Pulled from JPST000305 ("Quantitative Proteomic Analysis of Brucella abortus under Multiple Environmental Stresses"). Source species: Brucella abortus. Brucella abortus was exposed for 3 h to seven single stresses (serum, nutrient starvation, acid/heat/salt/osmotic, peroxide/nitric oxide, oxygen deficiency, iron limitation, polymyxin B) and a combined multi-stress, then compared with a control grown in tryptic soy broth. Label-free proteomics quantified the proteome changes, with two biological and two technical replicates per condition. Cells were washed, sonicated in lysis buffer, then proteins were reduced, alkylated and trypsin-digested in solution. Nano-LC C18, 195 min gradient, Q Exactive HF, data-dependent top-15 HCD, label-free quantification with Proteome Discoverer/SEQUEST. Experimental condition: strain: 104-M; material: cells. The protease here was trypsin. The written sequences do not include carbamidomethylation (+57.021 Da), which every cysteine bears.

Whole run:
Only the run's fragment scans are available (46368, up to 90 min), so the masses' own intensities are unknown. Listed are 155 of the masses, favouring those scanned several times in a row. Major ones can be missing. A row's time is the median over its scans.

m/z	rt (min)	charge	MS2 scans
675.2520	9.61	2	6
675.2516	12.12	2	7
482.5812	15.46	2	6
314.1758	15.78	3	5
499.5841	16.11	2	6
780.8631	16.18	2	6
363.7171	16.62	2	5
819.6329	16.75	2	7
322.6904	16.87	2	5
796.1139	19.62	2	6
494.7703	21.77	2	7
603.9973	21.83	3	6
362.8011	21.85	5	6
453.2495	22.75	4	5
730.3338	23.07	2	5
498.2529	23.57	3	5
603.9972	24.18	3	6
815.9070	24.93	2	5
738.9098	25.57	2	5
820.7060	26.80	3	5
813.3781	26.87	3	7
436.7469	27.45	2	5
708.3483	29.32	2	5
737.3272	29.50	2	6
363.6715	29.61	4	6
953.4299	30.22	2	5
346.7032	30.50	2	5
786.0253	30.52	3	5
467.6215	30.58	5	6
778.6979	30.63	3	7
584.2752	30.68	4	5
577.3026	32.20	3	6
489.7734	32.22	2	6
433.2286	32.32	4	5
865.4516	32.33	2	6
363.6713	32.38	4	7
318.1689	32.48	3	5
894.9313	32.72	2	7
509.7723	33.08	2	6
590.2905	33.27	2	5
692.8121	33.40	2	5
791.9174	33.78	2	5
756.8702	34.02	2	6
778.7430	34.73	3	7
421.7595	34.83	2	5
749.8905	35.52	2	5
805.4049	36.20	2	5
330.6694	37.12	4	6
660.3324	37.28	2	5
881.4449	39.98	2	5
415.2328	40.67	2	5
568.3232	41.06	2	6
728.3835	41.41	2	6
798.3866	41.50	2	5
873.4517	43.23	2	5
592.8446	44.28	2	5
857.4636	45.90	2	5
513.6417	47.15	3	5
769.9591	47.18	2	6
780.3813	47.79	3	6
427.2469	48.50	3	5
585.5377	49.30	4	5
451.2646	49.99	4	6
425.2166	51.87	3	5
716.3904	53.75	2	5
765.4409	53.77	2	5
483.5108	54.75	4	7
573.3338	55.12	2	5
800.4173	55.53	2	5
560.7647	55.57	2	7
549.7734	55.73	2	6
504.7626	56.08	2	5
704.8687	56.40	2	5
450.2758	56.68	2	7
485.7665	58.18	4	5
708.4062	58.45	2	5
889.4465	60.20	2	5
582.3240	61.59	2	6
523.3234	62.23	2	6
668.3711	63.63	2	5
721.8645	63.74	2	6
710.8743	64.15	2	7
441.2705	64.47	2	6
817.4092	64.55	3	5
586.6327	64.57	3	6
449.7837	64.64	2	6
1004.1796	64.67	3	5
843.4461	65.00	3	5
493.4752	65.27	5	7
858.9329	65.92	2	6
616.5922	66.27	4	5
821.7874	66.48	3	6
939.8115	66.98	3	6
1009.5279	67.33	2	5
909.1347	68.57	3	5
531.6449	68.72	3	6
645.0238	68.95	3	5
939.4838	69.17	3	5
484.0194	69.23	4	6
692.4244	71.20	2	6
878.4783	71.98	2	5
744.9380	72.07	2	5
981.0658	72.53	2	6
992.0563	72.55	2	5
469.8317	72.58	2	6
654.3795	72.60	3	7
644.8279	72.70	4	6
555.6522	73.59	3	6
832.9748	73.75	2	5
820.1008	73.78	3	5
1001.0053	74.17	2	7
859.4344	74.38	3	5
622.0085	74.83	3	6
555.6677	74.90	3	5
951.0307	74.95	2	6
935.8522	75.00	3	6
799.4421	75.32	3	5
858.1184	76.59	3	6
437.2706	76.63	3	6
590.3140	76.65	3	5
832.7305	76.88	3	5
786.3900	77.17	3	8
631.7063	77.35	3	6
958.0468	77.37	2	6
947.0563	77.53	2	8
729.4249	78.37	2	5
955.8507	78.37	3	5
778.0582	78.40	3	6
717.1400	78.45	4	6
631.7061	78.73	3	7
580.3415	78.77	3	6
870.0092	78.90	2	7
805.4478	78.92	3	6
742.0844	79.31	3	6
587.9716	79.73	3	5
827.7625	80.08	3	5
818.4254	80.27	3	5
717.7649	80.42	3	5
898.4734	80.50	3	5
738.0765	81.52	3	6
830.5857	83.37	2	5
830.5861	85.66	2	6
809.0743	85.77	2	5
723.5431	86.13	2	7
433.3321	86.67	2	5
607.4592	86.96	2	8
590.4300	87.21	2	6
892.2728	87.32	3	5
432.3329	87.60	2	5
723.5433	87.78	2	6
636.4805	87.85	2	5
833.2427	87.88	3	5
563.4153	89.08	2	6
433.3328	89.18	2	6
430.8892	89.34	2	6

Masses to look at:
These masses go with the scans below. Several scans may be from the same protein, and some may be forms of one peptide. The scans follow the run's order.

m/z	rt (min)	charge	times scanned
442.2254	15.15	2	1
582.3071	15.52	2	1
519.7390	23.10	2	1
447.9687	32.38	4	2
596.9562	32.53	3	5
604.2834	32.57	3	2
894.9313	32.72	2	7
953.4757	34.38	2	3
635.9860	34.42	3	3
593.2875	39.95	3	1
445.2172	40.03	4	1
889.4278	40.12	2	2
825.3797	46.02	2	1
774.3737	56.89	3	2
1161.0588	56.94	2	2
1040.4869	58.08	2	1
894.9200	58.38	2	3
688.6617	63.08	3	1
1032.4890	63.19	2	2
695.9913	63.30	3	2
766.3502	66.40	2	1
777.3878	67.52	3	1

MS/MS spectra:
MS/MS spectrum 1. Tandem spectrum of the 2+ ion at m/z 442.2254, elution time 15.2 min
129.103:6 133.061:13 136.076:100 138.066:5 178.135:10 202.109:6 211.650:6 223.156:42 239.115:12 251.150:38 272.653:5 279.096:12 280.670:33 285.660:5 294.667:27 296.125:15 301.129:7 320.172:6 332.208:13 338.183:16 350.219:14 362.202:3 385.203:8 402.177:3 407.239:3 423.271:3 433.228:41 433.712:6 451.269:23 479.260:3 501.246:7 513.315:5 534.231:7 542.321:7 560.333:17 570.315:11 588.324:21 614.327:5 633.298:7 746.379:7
Match: HLVTHYN, probability 0.99
Source protein: Transcriptional regulator (BruAb1_0591, Q57EG5)
Ion assignments: 133.06 -> y1; 296.13 -> y2; 534.23 -> y4; 633.30 -> y5; 746.38 -> y6; 251.15 -> b2; 350.22 -> b3; 451.27 -> b4; 588.32 -> b5; 294.67 -> b5 2+; 279.10 -> y2-NH3; 332.21 -> b3-H2O; 570.32 -> b5-H2O; 285.66 -> b5-H2O 2+; 223.16 -> a2; 423.27 -> a4; 560.33 -> a5; 433.71 -> precursor-NH3 2+; 239.12 -> TH internal; 301.13 -> HY internal; 320.17 -> VTH-H2O internal; 338.18 -> VTH internal; 402.18 -> THY internal; 501.25 -> VTHY internal; 136.08 -> immonium Y

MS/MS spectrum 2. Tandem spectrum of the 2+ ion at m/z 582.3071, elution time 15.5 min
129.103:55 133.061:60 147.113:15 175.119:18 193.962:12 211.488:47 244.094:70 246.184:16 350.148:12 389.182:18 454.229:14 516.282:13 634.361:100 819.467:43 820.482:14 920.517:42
Match: DQTGKPYQVK, probability 0.99
Source protein: Endolytic peptidoglycan transglycosylase RlpA (rlpA, Q57DD8)
Ion assignments: 147.11 -> y1; 246.18 -> y2; 634.36 -> y5; 819.47 -> y7; 920.52 -> y8; 244.09 -> b2; 129.10 -> y1-H2O; 516.28 -> y9-NH3 2+; 389.18 -> PYQ internal

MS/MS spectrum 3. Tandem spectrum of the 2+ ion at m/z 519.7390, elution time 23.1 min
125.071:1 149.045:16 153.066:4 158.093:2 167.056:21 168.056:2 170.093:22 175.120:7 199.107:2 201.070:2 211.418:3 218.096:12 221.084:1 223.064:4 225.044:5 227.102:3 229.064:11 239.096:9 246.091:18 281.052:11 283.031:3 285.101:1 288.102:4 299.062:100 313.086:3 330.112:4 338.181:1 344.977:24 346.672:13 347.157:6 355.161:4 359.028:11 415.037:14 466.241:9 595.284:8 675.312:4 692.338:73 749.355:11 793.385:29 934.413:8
Match: NMTPEQYR, probability 0.99
Source protein: Transcriptional regulator (BruAb1_0591, Q57EG5)
Ion assignments: 175.12 -> y1; 338.18 -> y2; 466.24 -> y3; 595.28 -> y4; 692.34 -> y5; 346.67 -> y5 2+; 793.39 -> y6; 246.09 -> b2; 158.09 -> y1-NH3; 675.31 -> y5-NH3; 229.06 -> b2-NH3; 330.11 -> b3-NH3; 218.10 -> a2; 355.16 -> PEQ internal

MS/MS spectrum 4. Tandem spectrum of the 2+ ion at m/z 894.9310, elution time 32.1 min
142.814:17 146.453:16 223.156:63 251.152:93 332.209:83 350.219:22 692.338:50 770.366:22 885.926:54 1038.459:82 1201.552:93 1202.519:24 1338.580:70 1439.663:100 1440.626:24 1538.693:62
Compared with scan 1, this peptide measures about 905.41 Da heavier. Shared peaks include scan 1's b2 and b3. Shifted by that mass: that scan's y1 to 1038.46 (y8 here), y2 to 1201.55 (y9 here), y4 to 1439.66 (y11 here), y5 to 1538.69 (y12 here).
Match: HLVTHYNMTPEQYR, probability 0.90
Source protein: Transcriptional regulator (BruAb1_0591, Q57EG5)
Ion assignments: 692.34 -> y5; 1038.46 -> y8; 1201.55 -> y9; 1338.58 -> y10; 1439.66 -> y11; 1538.69 -> y12; 251.15 -> b2; 350.22 -> b3; 332.21 -> b3-H2O; 223.16 -> a2; 885.93 -> precursor-H2O 2+

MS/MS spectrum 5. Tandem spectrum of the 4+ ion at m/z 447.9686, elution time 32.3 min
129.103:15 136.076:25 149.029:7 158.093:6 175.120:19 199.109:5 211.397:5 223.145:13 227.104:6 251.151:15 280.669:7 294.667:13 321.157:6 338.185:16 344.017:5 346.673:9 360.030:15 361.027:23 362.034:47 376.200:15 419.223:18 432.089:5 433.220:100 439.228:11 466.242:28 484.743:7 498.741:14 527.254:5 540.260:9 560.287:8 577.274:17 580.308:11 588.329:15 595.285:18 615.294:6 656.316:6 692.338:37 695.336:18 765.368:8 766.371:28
Against scan 3, this peptide measures about 750.38 Da heavier. Shared peaks include that scan's y1, y2, y3, y4, y5 and y5 2+.
Match: HLVTHYNMTPEQYR, probability 0.99
Source protein: Transcriptional regulator (BruAb1_0591, Q57EG5)
Ion assignments: 175.12 -> y1; 338.19 -> y2; 466.24 -> y3; 595.29 -> y4; 692.34 -> y5; 346.67 -> y5 2+; 251.15 -> b2; 588.33 -> b5; 294.67 -> b5 2+; 376.20 -> b6 2+; 433.22 -> b7 2+; 498.74 -> b8 2+; 158.09 -> y1-NH3; 321.16 -> y2-NH3; 577.27 -> y4-H2O; 540.26 -> b9-H2O 2+; 199.11 -> TP internal; 227.10 -> PE internal; 136.08 -> immonium Y

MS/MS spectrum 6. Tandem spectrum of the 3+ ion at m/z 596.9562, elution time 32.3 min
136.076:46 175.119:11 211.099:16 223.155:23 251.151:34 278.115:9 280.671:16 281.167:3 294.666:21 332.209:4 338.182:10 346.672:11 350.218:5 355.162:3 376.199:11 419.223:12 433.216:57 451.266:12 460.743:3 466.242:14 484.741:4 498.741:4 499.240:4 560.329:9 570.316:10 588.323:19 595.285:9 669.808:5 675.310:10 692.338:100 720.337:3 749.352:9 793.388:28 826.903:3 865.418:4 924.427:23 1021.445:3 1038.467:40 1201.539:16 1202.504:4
The same neutral mass as scan 4, at another charge and at about the same time. Shared peaks include scan 4's b2, b3, y5, y8 and y9.
Match: HLVTHYNMTPEQYR, probability 0.99
Source protein: Transcriptional regulator (BruAb1_0591, Q57EG5)
Ion assignments: 175.12 -> y1; 338.18 -> y2; 466.24 -> y3; 595.29 -> y4; 692.34 -> y5; 346.67 -> y5 2+; 793.39 -> y6; 924.43 -> y7; 1038.47 -> y8; 1201.54 -> y9; 251.15 -> b2; 350.22 -> b3; 451.27 -> b4; 588.32 -> b5; 294.67 -> b5 2+; 376.20 -> b6 2+; 433.22 -> b7 2+; 498.74 -> b8 2+; 675.31 -> y5-NH3; 1021.45 -> y8-NH3; 332.21 -> b3-H2O; 570.32 -> b5-H2O; 223.16 -> a2; 560.33 -> a5; 278.12 -> YN internal; 355.16 -> PEQ internal; 136.08 -> immonium Y; 499.24 -> b8 2+ isotope

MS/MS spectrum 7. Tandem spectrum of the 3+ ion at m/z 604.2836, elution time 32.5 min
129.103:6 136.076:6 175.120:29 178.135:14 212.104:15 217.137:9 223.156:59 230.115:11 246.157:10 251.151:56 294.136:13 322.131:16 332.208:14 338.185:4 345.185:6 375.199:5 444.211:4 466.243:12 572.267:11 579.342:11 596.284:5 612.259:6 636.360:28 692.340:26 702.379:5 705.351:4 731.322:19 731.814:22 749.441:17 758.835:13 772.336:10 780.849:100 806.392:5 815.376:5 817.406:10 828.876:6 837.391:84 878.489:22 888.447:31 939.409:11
Compared with scan 6, this peptide measures about 21.98 Da heavier. Recurring here: that scan's b2, y1, y2 and y3. Moved by the same mass: that scan's y6 to 815.38.
Match: HLVTHYNMTPEQYR plus a sodium ion in place of a proton (+21.982 Da), site not determined, probability 0.90
Source protein: Transcriptional regulator (BruAb1_0591, Q57EG5)
Ion assignments: 175.12 -> y1; 338.19 -> y2; 466.24 -> y3; 815.38 -> y6; 612.26 -> y9 2+; 731.32 -> y11 2+; 780.85 -> y12 2+; 837.39 -> y13 2+; 251.15 -> b2; 772.34 -> y12-NH3 2+; 828.88 -> y13-NH3 2+; 332.21 -> b3-H2O; 223.16 -> a2; 136.08 -> immonium Y

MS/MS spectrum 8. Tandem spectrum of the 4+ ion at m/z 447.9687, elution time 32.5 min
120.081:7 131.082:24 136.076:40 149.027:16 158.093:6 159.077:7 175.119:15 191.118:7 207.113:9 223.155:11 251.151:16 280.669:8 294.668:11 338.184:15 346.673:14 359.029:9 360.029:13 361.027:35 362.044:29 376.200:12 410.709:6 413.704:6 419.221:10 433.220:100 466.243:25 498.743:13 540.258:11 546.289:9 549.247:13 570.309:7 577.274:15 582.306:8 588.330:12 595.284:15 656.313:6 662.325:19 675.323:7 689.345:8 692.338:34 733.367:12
Same precursor as scan 5 and at about the same time. The peaks in common include scan 5's b7 2+, b8 2+, y1, y2, y3, y4, y5 and y5 2+.
Match: HLVTHYNMTPEQYR, probability 0.99
Source protein: Transcriptional regulator (BruAb1_0591, Q57EG5)
Ion assignments: 175.12 -> y1; 338.18 -> y2; 466.24 -> y3; 595.28 -> y4; 692.34 -> y5; 346.67 -> y5 2+; 413.70 -> y13 4+; 251.15 -> b2; 588.33 -> b5; 294.67 -> b5 2+; 376.20 -> b6 2+; 433.22 -> b7 2+; 498.74 -> b8 2+; 158.09 -> y1-NH3; 577.27 -> y4-H2O; 675.32 -> y5-NH3; 570.31 -> b5-H2O; 540.26 -> b9-H2O 2+; 223.16 -> a2; 136.08 -> immonium Y

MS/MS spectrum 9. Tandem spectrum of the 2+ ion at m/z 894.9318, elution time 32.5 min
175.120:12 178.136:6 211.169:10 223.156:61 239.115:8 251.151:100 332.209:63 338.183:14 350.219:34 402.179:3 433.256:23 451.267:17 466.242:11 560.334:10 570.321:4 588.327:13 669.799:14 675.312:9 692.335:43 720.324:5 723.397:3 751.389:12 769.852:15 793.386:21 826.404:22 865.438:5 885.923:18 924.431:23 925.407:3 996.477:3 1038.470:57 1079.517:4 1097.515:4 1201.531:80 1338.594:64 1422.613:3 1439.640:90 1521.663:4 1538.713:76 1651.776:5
Same precursor as scan 4 and at about the same time. The peaks in common include scan 4's b2, b3, y5, y8, y9, y10, y11 and y12.
Match: HLVTHYNMTPEQYR, probability 0.99
Source protein: Transcriptional regulator (BruAb1_0591, Q57EG5)
Ion assignments: 175.12 -> y1; 338.18 -> y2; 466.24 -> y3; 692.34 -> y5; 793.39 -> y6; 924.43 -> y7; 1038.47 -> y8; 1201.53 -> y9; 1338.59 -> y10; 669.80 -> y10 2+; 1439.64 -> y11; 720.32 -> y11 2+; 1538.71 -> y12; 769.85 -> y12 2+; 826.40 -> y13 2+; 251.15 -> b2; 350.22 -> b3; 451.27 -> b4; 588.33 -> b5; 751.39 -> b6; 865.44 -> b7; 996.48 -> b8; 1097.52 -> b9; 675.31 -> y5-NH3; 1422.61 -> y11-NH3; 332.21 -> b3-H2O; 433.26 -> b4-H2O; 570.32 -> b5-H2O; 1079.52 -> b9-H2O; 223.16 -> a2; 560.33 -> a5; 723.40 -> a6; 885.92 -> precursor-H2O 2+; 239.12 -> TH internal; 402.18 -> THY internal

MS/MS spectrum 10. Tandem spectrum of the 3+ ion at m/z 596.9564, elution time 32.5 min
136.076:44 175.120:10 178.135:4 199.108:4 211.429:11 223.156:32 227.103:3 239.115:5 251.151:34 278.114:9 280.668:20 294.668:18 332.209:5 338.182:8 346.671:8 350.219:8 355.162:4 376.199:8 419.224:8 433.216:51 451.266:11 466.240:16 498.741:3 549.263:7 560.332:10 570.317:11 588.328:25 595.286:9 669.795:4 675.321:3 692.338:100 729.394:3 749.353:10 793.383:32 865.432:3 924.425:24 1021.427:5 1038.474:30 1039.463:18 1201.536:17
The same neutral mass as scan 4, in a different charge state and at about the same time. The peaks in common include that scan's b2, b3, y5, y8 and y9.
Match: HLVTHYNMTPEQYR, probability 0.99
Source protein: Transcriptional regulator (BruAb1_0591, Q57EG5)
Ion assignments: 175.12 -> y1; 338.18 -> y2; 466.24 -> y3; 595.29 -> y4; 692.34 -> y5; 346.67 -> y5 2+; 793.38 -> y6; 924.43 -> y7; 1038.47 -> y8; 1201.54 -> y9; 669.80 -> y10 2+; 251.15 -> b2; 350.22 -> b3; 451.27 -> b4; 588.33 -> b5; 294.67 -> b5 2+; 376.20 -> b6 2+; 865.43 -> b7; 433.22 -> b7 2+; 498.74 -> b8 2+; 549.26 -> b9 2+; 1021.43 -> y8-NH3; 332.21 -> b3-H2O; 570.32 -> b5-H2O; 223.16 -> a2; 560.33 -> a5; 199.11 -> TP internal; 227.10 -> PE internal; 239.12 -> TH internal; 278.11 -> YN internal; 355.16 -> PEQ internal; 136.08 -> immonium Y

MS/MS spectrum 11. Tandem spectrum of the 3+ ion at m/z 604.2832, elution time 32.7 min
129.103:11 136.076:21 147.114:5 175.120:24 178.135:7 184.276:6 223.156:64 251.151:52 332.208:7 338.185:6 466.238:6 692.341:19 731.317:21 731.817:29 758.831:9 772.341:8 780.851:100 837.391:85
Match: HLVTHYNMTPEQYR plus a sodium ion in place of a proton (+21.982 Da), site not determined, probability 0.40
Source protein: Transcriptional regulator (BruAb1_0591, Q57EG5), if the peptide is right
Ion assignments: 175.12 -> y1; 338.19 -> y2; 466.24 -> y3; 731.32 -> y11 2+; 780.85 -> y12 2+; 837.39 -> y13 2+; 251.15 -> b2; 772.34 -> y12-NH3 2+; 332.21 -> b3-H2O; 223.16 -> a2; 136.08 -> immonium Y; 731.82 -> y11 2+ isotope

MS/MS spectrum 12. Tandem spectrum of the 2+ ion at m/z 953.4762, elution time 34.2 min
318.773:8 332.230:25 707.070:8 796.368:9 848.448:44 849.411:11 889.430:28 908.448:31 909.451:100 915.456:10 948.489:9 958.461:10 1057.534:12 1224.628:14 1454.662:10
Match: KSVHDDYIVCLEDGKK, probability 0.90
Source protein: Transcriptional regulator (BruAb1_0591, Q57EG5)
Ion assignments: 332.23 -> y3; 849.41 -> y7; 948.49 -> y8; 1224.63 -> y10; 1454.66 -> y12; 796.37 -> y13 2+; 889.43 -> y15 2+; 958.46 -> b8; 1057.53 -> b9

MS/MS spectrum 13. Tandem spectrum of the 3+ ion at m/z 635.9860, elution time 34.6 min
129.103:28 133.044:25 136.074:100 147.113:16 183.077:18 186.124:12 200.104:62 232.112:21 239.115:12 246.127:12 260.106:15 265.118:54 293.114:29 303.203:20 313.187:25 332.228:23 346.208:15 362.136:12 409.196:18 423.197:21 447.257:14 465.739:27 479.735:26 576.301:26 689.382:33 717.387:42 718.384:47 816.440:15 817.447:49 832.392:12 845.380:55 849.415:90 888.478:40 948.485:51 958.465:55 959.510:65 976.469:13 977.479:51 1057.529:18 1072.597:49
Same neutral mass as scan 12, at another charge and at about the same time. The peaks in common include scan 12's b8, b9, y3, y7 and y8.
Match: KSVHDDYIVCLEDGKK, probability 0.99
Source protein: Transcriptional regulator (BruAb1_0591, Q57EG5)
Ion assignments: 147.11 -> y1; 332.23 -> y3; 447.26 -> y4; 576.30 -> y5; 689.38 -> y6; 849.42 -> y7; 948.49 -> y8; 845.38 -> b7; 423.20 -> b7 2+; 958.47 -> b8; 479.74 -> b8 2+; 1057.53 -> b9; 129.10 -> y1-H2O; 832.39 -> y7-NH3; 465.74 -> y8-H2O 2+; 186.12 -> GK internal; 232.11 -> VC-CO internal; 260.11 -> VC internal; 133.04 -> immonium C(cam); 136.07 -> immonium Y

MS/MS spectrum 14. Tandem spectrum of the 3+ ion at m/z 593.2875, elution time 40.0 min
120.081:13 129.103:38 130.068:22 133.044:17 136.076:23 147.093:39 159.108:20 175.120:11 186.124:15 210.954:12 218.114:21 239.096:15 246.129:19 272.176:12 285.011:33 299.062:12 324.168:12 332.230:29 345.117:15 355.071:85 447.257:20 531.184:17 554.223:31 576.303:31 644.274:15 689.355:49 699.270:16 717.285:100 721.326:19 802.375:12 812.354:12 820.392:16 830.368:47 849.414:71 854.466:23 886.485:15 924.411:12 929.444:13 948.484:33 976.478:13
Against scan 13, the neutral mass is about 128.10 Da lighter. The peaks in common include that scan's y3, y4, y5, y7 and y8. Shifted by that mass: that scan's b7 to 717.29 (b6 here), b8 to 830.37 (b7 here), b9 to 929.44 (b8 here).
Match: SVHDDYIVCLEDGKK, probability 0.99
Source protein: Transcriptional regulator (BruAb1_0591, Q57EG5)
Ion assignments: 332.23 -> y3; 447.26 -> y4; 576.30 -> y5; 849.41 -> y7; 948.48 -> y8; 324.17 -> b3; 554.22 -> b5; 717.29 -> b6; 830.37 -> b7; 929.44 -> b8; 129.10 -> y1-H2O; 699.27 -> b6-H2O; 812.35 -> b7-H2O; 802.38 -> a7; 186.12 -> GK internal; 531.18 -> HDDY internal; 133.04 -> immonium C(cam); 136.08 -> immonium Y

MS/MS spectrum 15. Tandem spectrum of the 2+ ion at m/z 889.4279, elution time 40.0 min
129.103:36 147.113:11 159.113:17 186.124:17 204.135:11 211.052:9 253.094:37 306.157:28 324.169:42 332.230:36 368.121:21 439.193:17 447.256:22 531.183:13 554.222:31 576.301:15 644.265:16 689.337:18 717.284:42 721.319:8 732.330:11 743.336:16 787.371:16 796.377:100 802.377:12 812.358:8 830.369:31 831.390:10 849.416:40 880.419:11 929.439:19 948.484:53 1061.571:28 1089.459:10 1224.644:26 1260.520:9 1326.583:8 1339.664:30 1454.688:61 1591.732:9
The same neutral mass as scan 14, in a different charge state and at about the same time. Recurring here: that scan's b6, b7, b8, y3, y4, y5, y7 and y8.
Match: SVHDDYIVCLEDGKK, probability 0.98
Source protein: Transcriptional regulator (BruAb1_0591, Q57EG5)
Ion assignments: 147.11 -> y1; 332.23 -> y3; 447.26 -> y4; 576.30 -> y5; 849.42 -> y7; 948.48 -> y8; 1061.57 -> y9; 1224.64 -> y10; 1339.66 -> y11; 1454.69 -> y12; 1591.73 -> y13; 796.38 -> y13 2+; 324.17 -> b3; 439.19 -> b4; 554.22 -> b5; 717.28 -> b6; 830.37 -> b7; 929.44 -> b8; 1089.46 -> b9; 129.10 -> y1-H2O; 787.37 -> y13-H2O 2+; 306.16 -> b3-H2O; 812.36 -> b7-H2O; 159.11 -> a2; 802.38 -> a7; 880.42 -> precursor-H2O 2+; 186.12 -> GK internal; 253.09 -> HD internal; 368.12 -> HDD internal; 531.18 -> HDDY internal

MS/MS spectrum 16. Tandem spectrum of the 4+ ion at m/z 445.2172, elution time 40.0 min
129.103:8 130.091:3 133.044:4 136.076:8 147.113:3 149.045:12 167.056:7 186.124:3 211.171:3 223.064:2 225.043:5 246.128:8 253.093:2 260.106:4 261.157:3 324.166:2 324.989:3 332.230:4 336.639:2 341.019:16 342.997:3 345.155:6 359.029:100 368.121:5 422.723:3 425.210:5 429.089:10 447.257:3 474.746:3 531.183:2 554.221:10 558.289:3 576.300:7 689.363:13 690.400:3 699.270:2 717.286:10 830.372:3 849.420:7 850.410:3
Same neutral mass as scan 14, in a different charge state and at about the same time. The peaks in common include that scan's b3, b5, b6, b7, y3, y4, y5 and y7.
Match: SVHDDYIVCLEDGKK, probability 0.99
Source protein: Transcriptional regulator (BruAb1_0591, Q57EG5)
Ion assignments: 147.11 -> y1; 332.23 -> y3; 447.26 -> y4; 576.30 -> y5; 849.42 -> y7; 425.21 -> y7 2+; 474.75 -> y8 2+; 324.17 -> b3; 554.22 -> b5; 717.29 -> b6; 830.37 -> b7; 129.10 -> y1-H2O; 558.29 -> y5-H2O; 699.27 -> b6-H2O; 368.12 -> HDD internal; 531.18 -> HDDY internal; 133.04 -> immonium C(cam); 136.08 -> immonium Y

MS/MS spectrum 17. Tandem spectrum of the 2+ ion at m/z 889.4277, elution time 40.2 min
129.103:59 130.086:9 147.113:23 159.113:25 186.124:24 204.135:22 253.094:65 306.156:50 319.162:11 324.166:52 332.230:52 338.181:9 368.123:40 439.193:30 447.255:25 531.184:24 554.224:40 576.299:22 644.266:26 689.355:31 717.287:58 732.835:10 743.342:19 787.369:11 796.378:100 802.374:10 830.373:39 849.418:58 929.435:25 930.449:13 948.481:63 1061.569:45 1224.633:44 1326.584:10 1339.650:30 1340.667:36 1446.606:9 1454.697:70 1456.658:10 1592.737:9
Same neutral mass as scan 14, at another charge and at about the same time. The peaks in common include that scan's b6, b7, b8, y3, y4, y5, y7 and y8.
Match: SVHDDYIVCLEDGKK, probability 0.98
Source protein: Transcriptional regulator (BruAb1_0591, Q57EG5)
Ion assignments: 147.11 -> y1; 332.23 -> y3; 447.26 -> y4; 576.30 -> y5; 849.42 -> y7; 948.48 -> y8; 1061.57 -> y9; 1224.63 -> y10; 1339.65 -> y11; 1454.70 -> y12; 796.38 -> y13 2+; 324.17 -> b3; 439.19 -> b4; 554.22 -> b5; 717.29 -> b6; 830.37 -> b7; 929.44 -> b8; 1446.61 -> b12; 129.10 -> y1-H2O; 130.09 -> y1-NH3; 787.37 -> y13-H2O 2+; 306.16 -> b3-H2O; 159.11 -> a2; 802.37 -> a7; 186.12 -> GK internal; 253.09 -> HD internal; 368.12 -> HDD internal; 531.18 -> HDDY internal

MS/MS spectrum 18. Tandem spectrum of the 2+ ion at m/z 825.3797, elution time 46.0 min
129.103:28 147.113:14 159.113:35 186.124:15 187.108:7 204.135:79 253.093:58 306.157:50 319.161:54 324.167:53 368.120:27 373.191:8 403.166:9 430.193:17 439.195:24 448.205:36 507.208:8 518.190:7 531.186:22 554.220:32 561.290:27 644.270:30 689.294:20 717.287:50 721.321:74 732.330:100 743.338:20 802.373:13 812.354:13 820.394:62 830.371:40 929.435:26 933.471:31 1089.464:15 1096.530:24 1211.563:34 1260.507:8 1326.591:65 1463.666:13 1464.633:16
Compared with scan 16, this peptide measures about 128.09 Da lighter. Recurring here: scan 16's b3, b5, b6, b7 and y1. Moved by the same mass: scan 16's y3 to 204.14 (y2 here), y4 to 319.16 (y3 here), y5 to 448.21 (y4 here), y7 to 721.32 (y6 here).
Match: SVHDDYIVCLEDGK, probability 0.99
Source protein: Transcriptional regulator (BruAb1_0591, Q57EG5)
Ion assignments: 147.11 -> y1; 204.14 -> y2; 319.16 -> y3; 448.21 -> y4; 561.29 -> y5; 721.32 -> y6; 820.39 -> y7; 933.47 -> y8; 1096.53 -> y9; 1211.56 -> y10; 1326.59 -> y11; 1463.67 -> y12; 732.33 -> y12 2+; 187.11 -> b2; 324.17 -> b3; 439.20 -> b4; 554.22 -> b5; 717.29 -> b6; 830.37 -> b7; 929.44 -> b8; 1089.46 -> b9; 129.10 -> y1-H2O; 186.12 -> y2-H2O; 430.19 -> y4-H2O; 802.37 -> y7-H2O; 306.16 -> b3-H2O; 812.35 -> b7-H2O; 159.11 -> a2; 689.29 -> a6; 253.09 -> HD internal; 368.12 -> HDD internal; 373.19 -> IVC internal; 403.17 -> CLE internal; 507.21 -> DDYI internal; 518.19 -> CLED internal; 531.19 -> HDDY internal

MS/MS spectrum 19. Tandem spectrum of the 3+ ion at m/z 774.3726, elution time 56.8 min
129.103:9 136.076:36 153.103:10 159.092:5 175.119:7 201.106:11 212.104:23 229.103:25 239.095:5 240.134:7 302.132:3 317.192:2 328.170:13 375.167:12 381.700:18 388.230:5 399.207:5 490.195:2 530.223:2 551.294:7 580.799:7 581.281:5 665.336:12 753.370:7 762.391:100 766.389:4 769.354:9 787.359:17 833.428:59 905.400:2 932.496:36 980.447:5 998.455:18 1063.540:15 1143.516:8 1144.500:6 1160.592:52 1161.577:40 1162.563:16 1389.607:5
Match: EKWDLDPNYPMVAPNYAAAR, probability 0.99
Source protein: Transcriptional regulator (BruAb1_0591, Q57EG5)
Ion assignments: 175.12 -> y1; 317.19 -> y3; 388.23 -> y4; 551.29 -> y5; 665.34 -> y6; 762.39 -> y7; 381.70 -> y7 2+; 833.43 -> y8; 932.50 -> y9; 1063.54 -> y10; 1160.59 -> y11; 580.80 -> y11 2+; 787.36 -> b6; 998.46 -> b8; 1389.61 -> b11; 240.13 -> b2-H2O; 769.35 -> b6-H2O; 980.45 -> b8-H2O; 1143.52 -> b9-H2O; 1144.50 -> b9-NH3; 212.10 -> PN internal; 328.17 -> PMV internal; 375.17 -> PNY internal; 399.21 -> PMVA internal; 490.20 -> DPNY internal; 530.22 -> WDLD internal; 136.08 -> immonium Y; 159.09 -> immonium W

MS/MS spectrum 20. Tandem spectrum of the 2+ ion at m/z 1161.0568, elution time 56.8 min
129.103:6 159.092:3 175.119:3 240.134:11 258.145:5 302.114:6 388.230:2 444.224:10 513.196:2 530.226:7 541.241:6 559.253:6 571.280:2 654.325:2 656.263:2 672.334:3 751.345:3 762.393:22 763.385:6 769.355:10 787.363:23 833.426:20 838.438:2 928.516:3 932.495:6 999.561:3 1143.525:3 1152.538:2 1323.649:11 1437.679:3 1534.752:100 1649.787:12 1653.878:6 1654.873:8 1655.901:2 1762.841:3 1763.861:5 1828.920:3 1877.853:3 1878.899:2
Same neutral mass as scan 19, at another charge and at about the same time. The peaks in common include that scan's b6, y1, y4, y7, y8 and y9.
Match: EKWDLDPNYPMVAPNYAAAR, probability 0.99
Source protein: Transcriptional regulator (BruAb1_0591, Q57EG5)
Ion assignments: 175.12 -> y1; 388.23 -> y4; 762.39 -> y7; 833.43 -> y8; 932.50 -> y9; 1323.65 -> y12; 1437.68 -> y13; 1534.75 -> y14; 1649.79 -> y15; 1762.84 -> y16; 258.15 -> b2; 444.22 -> b3; 559.25 -> b4; 672.33 -> b5; 787.36 -> b6; 240.13 -> b2-H2O; 541.24 -> b4-H2O; 654.33 -> b5-H2O; 769.36 -> b6-H2O; 1143.53 -> b9-H2O; 1152.54 -> precursor-NH3 2+; 302.11 -> WD internal; 530.23 -> WDLD internal; 159.09 -> immonium W

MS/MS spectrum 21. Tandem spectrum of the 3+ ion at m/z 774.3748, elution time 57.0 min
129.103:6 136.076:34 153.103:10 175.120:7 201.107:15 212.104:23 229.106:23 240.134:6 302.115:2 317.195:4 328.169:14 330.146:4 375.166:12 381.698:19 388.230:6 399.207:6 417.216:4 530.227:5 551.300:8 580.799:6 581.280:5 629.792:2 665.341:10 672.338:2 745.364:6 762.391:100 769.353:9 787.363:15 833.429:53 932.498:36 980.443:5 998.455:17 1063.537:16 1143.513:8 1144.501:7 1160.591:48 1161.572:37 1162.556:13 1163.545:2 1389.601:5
Same neutral mass as scan 20, at another charge and at about the same time. The peaks in common include that scan's b5, b6, y1, y4, y7, y8 and y9.
Match: EKWDLDPNYPMVAPNYAAAR, probability 0.99
Source protein: Transcriptional regulator (BruAb1_0591, Q57EG5)
Ion assignments: 175.12 -> y1; 317.20 -> y3; 388.23 -> y4; 551.30 -> y5; 665.34 -> y6; 762.39 -> y7; 381.70 -> y7 2+; 833.43 -> y8; 417.22 -> y8 2+; 932.50 -> y9; 1063.54 -> y10; 1160.59 -> y11; 580.80 -> y11 2+; 672.34 -> b5; 787.36 -> b6; 998.46 -> b8; 629.79 -> b10 2+; 745.36 -> y7-NH3; 240.13 -> b2-H2O; 769.35 -> b6-H2O; 980.44 -> b8-H2O; 1143.51 -> b9-H2O; 1144.50 -> b9-NH3; 212.10 -> PN internal; 302.12 -> WD internal; 328.17 -> PMV internal; 375.17 -> PNY internal; 399.21 -> PMVA internal; 530.23 -> WDLD internal; 136.08 -> immonium Y

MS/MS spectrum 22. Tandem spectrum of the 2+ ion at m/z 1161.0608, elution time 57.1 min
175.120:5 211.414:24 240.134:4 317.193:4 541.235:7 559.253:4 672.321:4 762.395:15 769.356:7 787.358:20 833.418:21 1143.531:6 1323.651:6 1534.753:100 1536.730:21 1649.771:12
The same neutral mass as scan 21, in a different charge state and at about the same time. The peaks in common include scan 21's b6, y1, y3, y7 and y8.
Match: EKWDLDPNYPMVAPNYAAAR, probability 0.90
Source protein: Transcriptional regulator (BruAb1_0591, Q57EG5)
Ion assignments: 175.12 -> y1; 317.19 -> y3; 762.40 -> y7; 833.42 -> y8; 1323.65 -> y12; 1534.75 -> y14; 1649.77 -> y15; 559.25 -> b4; 787.36 -> b6; 240.13 -> b2-H2O; 541.24 -> b4-H2O; 769.36 -> b6-H2O; 1143.53 -> b9-H2O

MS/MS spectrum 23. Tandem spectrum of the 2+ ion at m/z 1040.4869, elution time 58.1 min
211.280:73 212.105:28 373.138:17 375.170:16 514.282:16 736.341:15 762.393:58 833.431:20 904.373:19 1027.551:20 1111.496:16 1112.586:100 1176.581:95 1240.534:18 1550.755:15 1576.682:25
Match: WDLDPNYPM(+15.99)VAPNYAAAR, probability 0.60
Source protein: Transcriptional regulator (BruAb1_0591, Q57EG5), if the peptide is right
Ion assignments: 762.39 -> y7; 833.43 -> y8; 1176.58 -> y11; 1550.76 -> y14; 904.37 -> b7; 1112.59 -> y11-CH4SO; 375.17 -> PNY internal

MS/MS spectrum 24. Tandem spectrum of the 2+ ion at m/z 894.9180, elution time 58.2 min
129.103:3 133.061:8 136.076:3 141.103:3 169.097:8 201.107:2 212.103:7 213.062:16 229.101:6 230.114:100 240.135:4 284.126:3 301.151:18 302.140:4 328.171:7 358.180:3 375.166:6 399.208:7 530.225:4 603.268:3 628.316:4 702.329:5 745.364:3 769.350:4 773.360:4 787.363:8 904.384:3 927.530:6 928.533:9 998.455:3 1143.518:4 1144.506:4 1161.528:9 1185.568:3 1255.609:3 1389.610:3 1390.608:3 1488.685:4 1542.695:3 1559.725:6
Compared with scan 19, the neutral mass is about 532.27 Da lighter. Recurring here: scan 19's b6, b8 and b11. Moved by the same mass: that scan's y6 to 133.06 (y1 here), y7 to 230.11 (y2 here), y8 to 301.15 (y3 here), y11 to 628.32 (y6 here).
Match: EKWDLDPNYPMVAPN, probability 0.99
Source protein: Transcriptional regulator (BruAb1_0591, Q57EG5)
Ion assignments: 133.06 -> y1; 230.11 -> y2; 301.15 -> y3; 628.32 -> y6; 787.36 -> b6; 998.46 -> b8; 1161.53 -> b9; 1389.61 -> b11; 1488.69 -> b12; 1559.73 -> b13; 212.10 -> y2-H2O; 284.13 -> y3-NH3; 240.14 -> b2-H2O; 769.35 -> b6-H2O; 1143.52 -> b9-H2O; 1144.51 -> b9-NH3; 1542.70 -> b13-NH3; 141.10 -> AP-CO internal; 169.10 -> AP internal; 201.11 -> PM-CO internal; 229.10 -> PM internal; 328.17 -> PMV internal; 375.17 -> PNY internal; 399.21 -> PMVA internal; 530.23 -> WDLD internal; 702.33 -> PNYPMV internal; 136.08 -> immonium Y; 1390.61 -> b11 isotope

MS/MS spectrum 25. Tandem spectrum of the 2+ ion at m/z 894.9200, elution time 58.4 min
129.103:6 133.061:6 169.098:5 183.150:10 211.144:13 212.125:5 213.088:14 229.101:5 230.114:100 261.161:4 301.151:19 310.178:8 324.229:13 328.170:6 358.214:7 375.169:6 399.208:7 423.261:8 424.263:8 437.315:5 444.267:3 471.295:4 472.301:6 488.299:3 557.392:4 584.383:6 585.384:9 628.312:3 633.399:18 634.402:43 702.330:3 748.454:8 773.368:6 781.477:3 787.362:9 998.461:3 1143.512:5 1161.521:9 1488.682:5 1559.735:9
The same precursor as scan 24 and at about the same time. The peaks in common include scan 24's b8, b9, b12, b13, y1, y2, y3 and y6.
Match: EKWDLDPNYPMVAPN, probability 0.90
Source protein: Transcriptional regulator (BruAb1_0591, Q57EG5)
Ion assignments: 133.06 -> y1; 230.11 -> y2; 301.15 -> y3; 628.31 -> y6; 787.36 -> b6; 998.46 -> b8; 1161.52 -> b9; 1488.68 -> b12; 1559.74 -> b13; 213.09 -> y2-NH3; 1143.51 -> b9-H2O; 169.10 -> AP internal; 229.10 -> PM internal; 328.17 -> PMV internal; 375.17 -> PNY internal; 399.21 -> PMVA internal; 702.33 -> PNYPMV internal

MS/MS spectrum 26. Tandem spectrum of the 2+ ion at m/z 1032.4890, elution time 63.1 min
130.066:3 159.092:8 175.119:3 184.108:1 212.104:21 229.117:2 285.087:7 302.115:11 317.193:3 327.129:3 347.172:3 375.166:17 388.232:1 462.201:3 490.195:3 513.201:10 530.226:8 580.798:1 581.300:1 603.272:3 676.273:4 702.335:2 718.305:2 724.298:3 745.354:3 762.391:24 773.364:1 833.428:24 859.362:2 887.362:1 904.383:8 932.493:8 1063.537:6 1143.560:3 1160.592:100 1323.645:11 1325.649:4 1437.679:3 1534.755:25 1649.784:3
Relative to scan 19, the neutral mass is about 257.13 Da lighter. Shared peaks include scan 19's y3, y4, y7, y8, y9, y10, y11 and y11 2+. Moved by the same mass: that scan's b6 to 530.23 (b4 here).
Match: WDLDPNYPMVAPNYAAAR, probability 0.99
Source protein: Transcriptional regulator (BruAb1_0591, Q57EG5)
Ion assignments: 175.12 -> y1; 317.19 -> y3; 388.23 -> y4; 762.39 -> y7; 833.43 -> y8; 932.49 -> y9; 1063.54 -> y10; 1160.59 -> y11; 580.80 -> y11 2+; 1323.65 -> y12; 1534.76 -> y14; 1649.78 -> y15; 302.12 -> b2; 530.23 -> b4; 904.38 -> b7; 1143.56 -> y11-NH3; 724.30 -> b6-NH3; 887.36 -> b7-NH3; 184.11 -> PN-CO internal; 212.10 -> PN internal; 229.12 -> DL internal; 327.13 -> DPN internal; 375.17 -> PNY internal; 490.20 -> DPNY internal; 159.09 -> immonium W; 581.30 -> y11 2+ isotope

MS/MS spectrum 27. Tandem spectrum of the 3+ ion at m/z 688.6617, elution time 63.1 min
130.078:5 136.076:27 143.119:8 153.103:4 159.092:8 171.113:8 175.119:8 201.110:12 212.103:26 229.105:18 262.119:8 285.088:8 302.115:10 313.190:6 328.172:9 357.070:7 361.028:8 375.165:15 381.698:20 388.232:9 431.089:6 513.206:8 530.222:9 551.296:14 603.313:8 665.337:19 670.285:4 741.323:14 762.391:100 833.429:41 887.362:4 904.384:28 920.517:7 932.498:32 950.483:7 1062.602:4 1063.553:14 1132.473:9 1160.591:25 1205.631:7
Same neutral mass as scan 26, at another charge and at about the same time. The peaks in common include that scan's b4, b7, y1, y4, y7, y8, y9 and y11.
Match: WDLDPNYPMVAPNYAAAR, probability 0.99
Source protein: Transcriptional regulator (BruAb1_0591, Q57EG5)
Ion assignments: 175.12 -> y1; 388.23 -> y4; 551.30 -> y5; 665.34 -> y6; 762.39 -> y7; 381.70 -> y7 2+; 833.43 -> y8; 932.50 -> y9; 1160.59 -> y11; 302.12 -> b2; 530.22 -> b4; 741.32 -> b6; 904.38 -> b7; 1132.47 -> b9; 887.36 -> b7-NH3; 143.12 -> VA-CO internal; 171.11 -> VA internal; 212.10 -> PN internal; 328.17 -> PMV internal; 375.17 -> PNY internal; 136.08 -> immonium Y; 159.09 -> immonium W

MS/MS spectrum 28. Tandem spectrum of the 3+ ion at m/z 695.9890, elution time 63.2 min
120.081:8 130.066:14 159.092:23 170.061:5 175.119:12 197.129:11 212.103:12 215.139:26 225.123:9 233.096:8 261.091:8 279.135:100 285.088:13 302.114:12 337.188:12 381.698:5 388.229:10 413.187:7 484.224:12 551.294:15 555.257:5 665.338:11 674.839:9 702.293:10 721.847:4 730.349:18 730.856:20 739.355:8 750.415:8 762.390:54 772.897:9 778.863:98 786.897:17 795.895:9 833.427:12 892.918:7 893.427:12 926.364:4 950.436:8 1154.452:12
Match: no reliable match

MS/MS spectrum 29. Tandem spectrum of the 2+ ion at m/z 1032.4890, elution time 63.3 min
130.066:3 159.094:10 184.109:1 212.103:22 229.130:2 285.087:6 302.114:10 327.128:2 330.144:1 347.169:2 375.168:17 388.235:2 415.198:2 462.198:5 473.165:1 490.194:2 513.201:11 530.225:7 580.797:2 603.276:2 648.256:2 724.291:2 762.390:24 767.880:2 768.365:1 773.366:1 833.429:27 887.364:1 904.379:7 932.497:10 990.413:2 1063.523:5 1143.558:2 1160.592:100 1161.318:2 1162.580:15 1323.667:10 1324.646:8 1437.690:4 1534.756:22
Same precursor as scan 26 and at about the same time. The peaks in common include scan 26's y7, y8, y9, y10, y11, y11 2+, y12 and y14.
Match: WDLDPNYPMVAPNYAAAR, probability 0.99
Source protein: Transcriptional regulator (BruAb1_0591, Q57EG5)
Ion assignments: 388.24 -> y4; 762.39 -> y7; 833.43 -> y8; 932.50 -> y9; 1063.52 -> y10; 1160.59 -> y11; 580.80 -> y11 2+; 1323.67 -> y12; 1437.69 -> y13; 1534.76 -> y14; 767.88 -> y14 2+; 302.11 -> b2; 415.20 -> b3; 530.23 -> b4; 904.38 -> b7; 229.13 -> y2-NH3; 1143.56 -> y11-NH3; 724.29 -> b6-NH3; 887.36 -> b7-NH3; 184.11 -> PN-CO internal; 212.10 -> PN internal; 327.13 -> DPN internal; 375.17 -> PNY internal; 490.19 -> DPNY internal; 159.09 -> immonium W

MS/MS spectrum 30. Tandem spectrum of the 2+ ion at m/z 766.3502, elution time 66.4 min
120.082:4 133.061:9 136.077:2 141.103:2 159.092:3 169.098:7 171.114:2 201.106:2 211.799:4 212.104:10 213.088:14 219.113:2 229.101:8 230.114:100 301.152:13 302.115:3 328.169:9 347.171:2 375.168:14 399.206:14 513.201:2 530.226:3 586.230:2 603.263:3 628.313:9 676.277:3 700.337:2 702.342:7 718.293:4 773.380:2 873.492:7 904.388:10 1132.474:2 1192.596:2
Against scan 24, this peptide measures about 257.14 Da lighter. The peaks in common include that scan's y1, y2, y3 and y6. Shifted by that mass: scan 24's b6 to 530.23 (b4 here), b9 to 904.39 (b7 here), b11 to 1132.47 (b9 here).
Match: WDLDPNYPMVAPN, probability 0.99
Source protein: Transcriptional regulator (BruAb1_0591, Q57EG5)
Ion assignments: 133.06 -> y1; 230.11 -> y2; 301.15 -> y3; 628.31 -> y6; 302.12 -> b2; 530.23 -> b4; 904.39 -> b7; 1132.47 -> b9; 212.10 -> y2-H2O; 213.09 -> y2-NH3; 141.10 -> AP-CO internal; 169.10 -> AP internal; 171.11 -> VA internal; 201.11 -> PM-CO internal; 229.10 -> PM internal; 328.17 -> PMV internal; 375.17 -> PNY internal; 399.21 -> PMVA internal; 603.26 -> PNYPM internal; 136.08 -> immonium Y; 159.09 -> immonium W

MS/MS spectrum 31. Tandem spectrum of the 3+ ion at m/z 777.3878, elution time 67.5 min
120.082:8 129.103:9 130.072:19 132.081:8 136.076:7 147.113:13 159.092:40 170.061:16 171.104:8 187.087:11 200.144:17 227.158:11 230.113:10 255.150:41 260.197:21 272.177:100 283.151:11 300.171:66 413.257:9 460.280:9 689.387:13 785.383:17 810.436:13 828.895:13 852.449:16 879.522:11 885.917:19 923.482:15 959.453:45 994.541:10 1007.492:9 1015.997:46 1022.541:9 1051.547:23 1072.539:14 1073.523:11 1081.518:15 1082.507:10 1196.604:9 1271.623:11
Match: no confident match

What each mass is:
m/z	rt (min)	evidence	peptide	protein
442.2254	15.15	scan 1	HLVTHYN	Transcriptional regulator (Q57EG5)
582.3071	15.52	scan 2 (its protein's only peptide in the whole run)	DQTGKPYQVK	rlpA (rests on one peptide)
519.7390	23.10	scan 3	NMTPEQYR	Transcriptional regulator (Q57EG5)
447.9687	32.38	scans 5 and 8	HLVTHYNMTPEQYR	Transcriptional regulator (Q57EG5)
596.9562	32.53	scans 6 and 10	HLVTHYNMTPEQYR	Transcriptional regulator (Q57EG5)
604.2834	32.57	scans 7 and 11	HLVTHYNMTPEQYR plus a sodium ion in place of a proton (+21.982 Da), site not determined	Transcriptional regulator (Q57EG5)
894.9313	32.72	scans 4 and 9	HLVTHYNMTPEQYR	Transcriptional regulator (Q57EG5)
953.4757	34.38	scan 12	KSVHDDYIVCLEDGKK	Transcriptional regulator (Q57EG5)
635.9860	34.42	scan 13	KSVHDDYIVCLEDGKK	Transcriptional regulator (Q57EG5)
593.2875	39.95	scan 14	SVHDDYIVCLEDGKK	Transcriptional regulator (Q57EG5)
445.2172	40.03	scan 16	SVHDDYIVCLEDGKK	Transcriptional regulator (Q57EG5)
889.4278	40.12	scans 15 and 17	SVHDDYIVCLEDGKK	Transcriptional regulator (Q57EG5)
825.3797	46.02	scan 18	SVHDDYIVCLEDGK	Transcriptional regulator (Q57EG5)
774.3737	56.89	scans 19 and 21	EKWDLDPNYPMVAPNYAAAR	Transcriptional regulator (Q57EG5)
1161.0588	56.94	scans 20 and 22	EKWDLDPNYPMVAPNYAAAR	Transcriptional regulator (Q57EG5)
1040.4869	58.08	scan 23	WDLDPNYPM(+15.99)VAPNYAAAR (uncertain)	Transcriptional regulator (Q57EG5), if the peptide is right
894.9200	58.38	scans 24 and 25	EKWDLDPNYPMVAPN	Transcriptional regulator (Q57EG5)
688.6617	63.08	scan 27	WDLDPNYPMVAPNYAAAR	Transcriptional regulator (Q57EG5)
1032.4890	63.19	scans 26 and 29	WDLDPNYPMVAPNYAAAR	Transcriptional regulator (Q57EG5)
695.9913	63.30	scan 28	unlabelled	-
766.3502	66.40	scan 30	WDLDPNYPMVAPN	Transcriptional regulator (Q57EG5)
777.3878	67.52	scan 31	unlabelled	-

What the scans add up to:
- Scans 1, 3, 4, 5, 6, 7, 8, 9, 10, 12, 13, 14, 15, 16, 17, 18, 19, 20, 21, 22, 24, 25, 26, 27, 29 and 30: 10 peptides of Transcriptional regulator (BruAb1_0591, Q57EG5). These scans cover residues 71-86 and 93-126 of its 142 residues. Scans 11 and 23 may belong here too.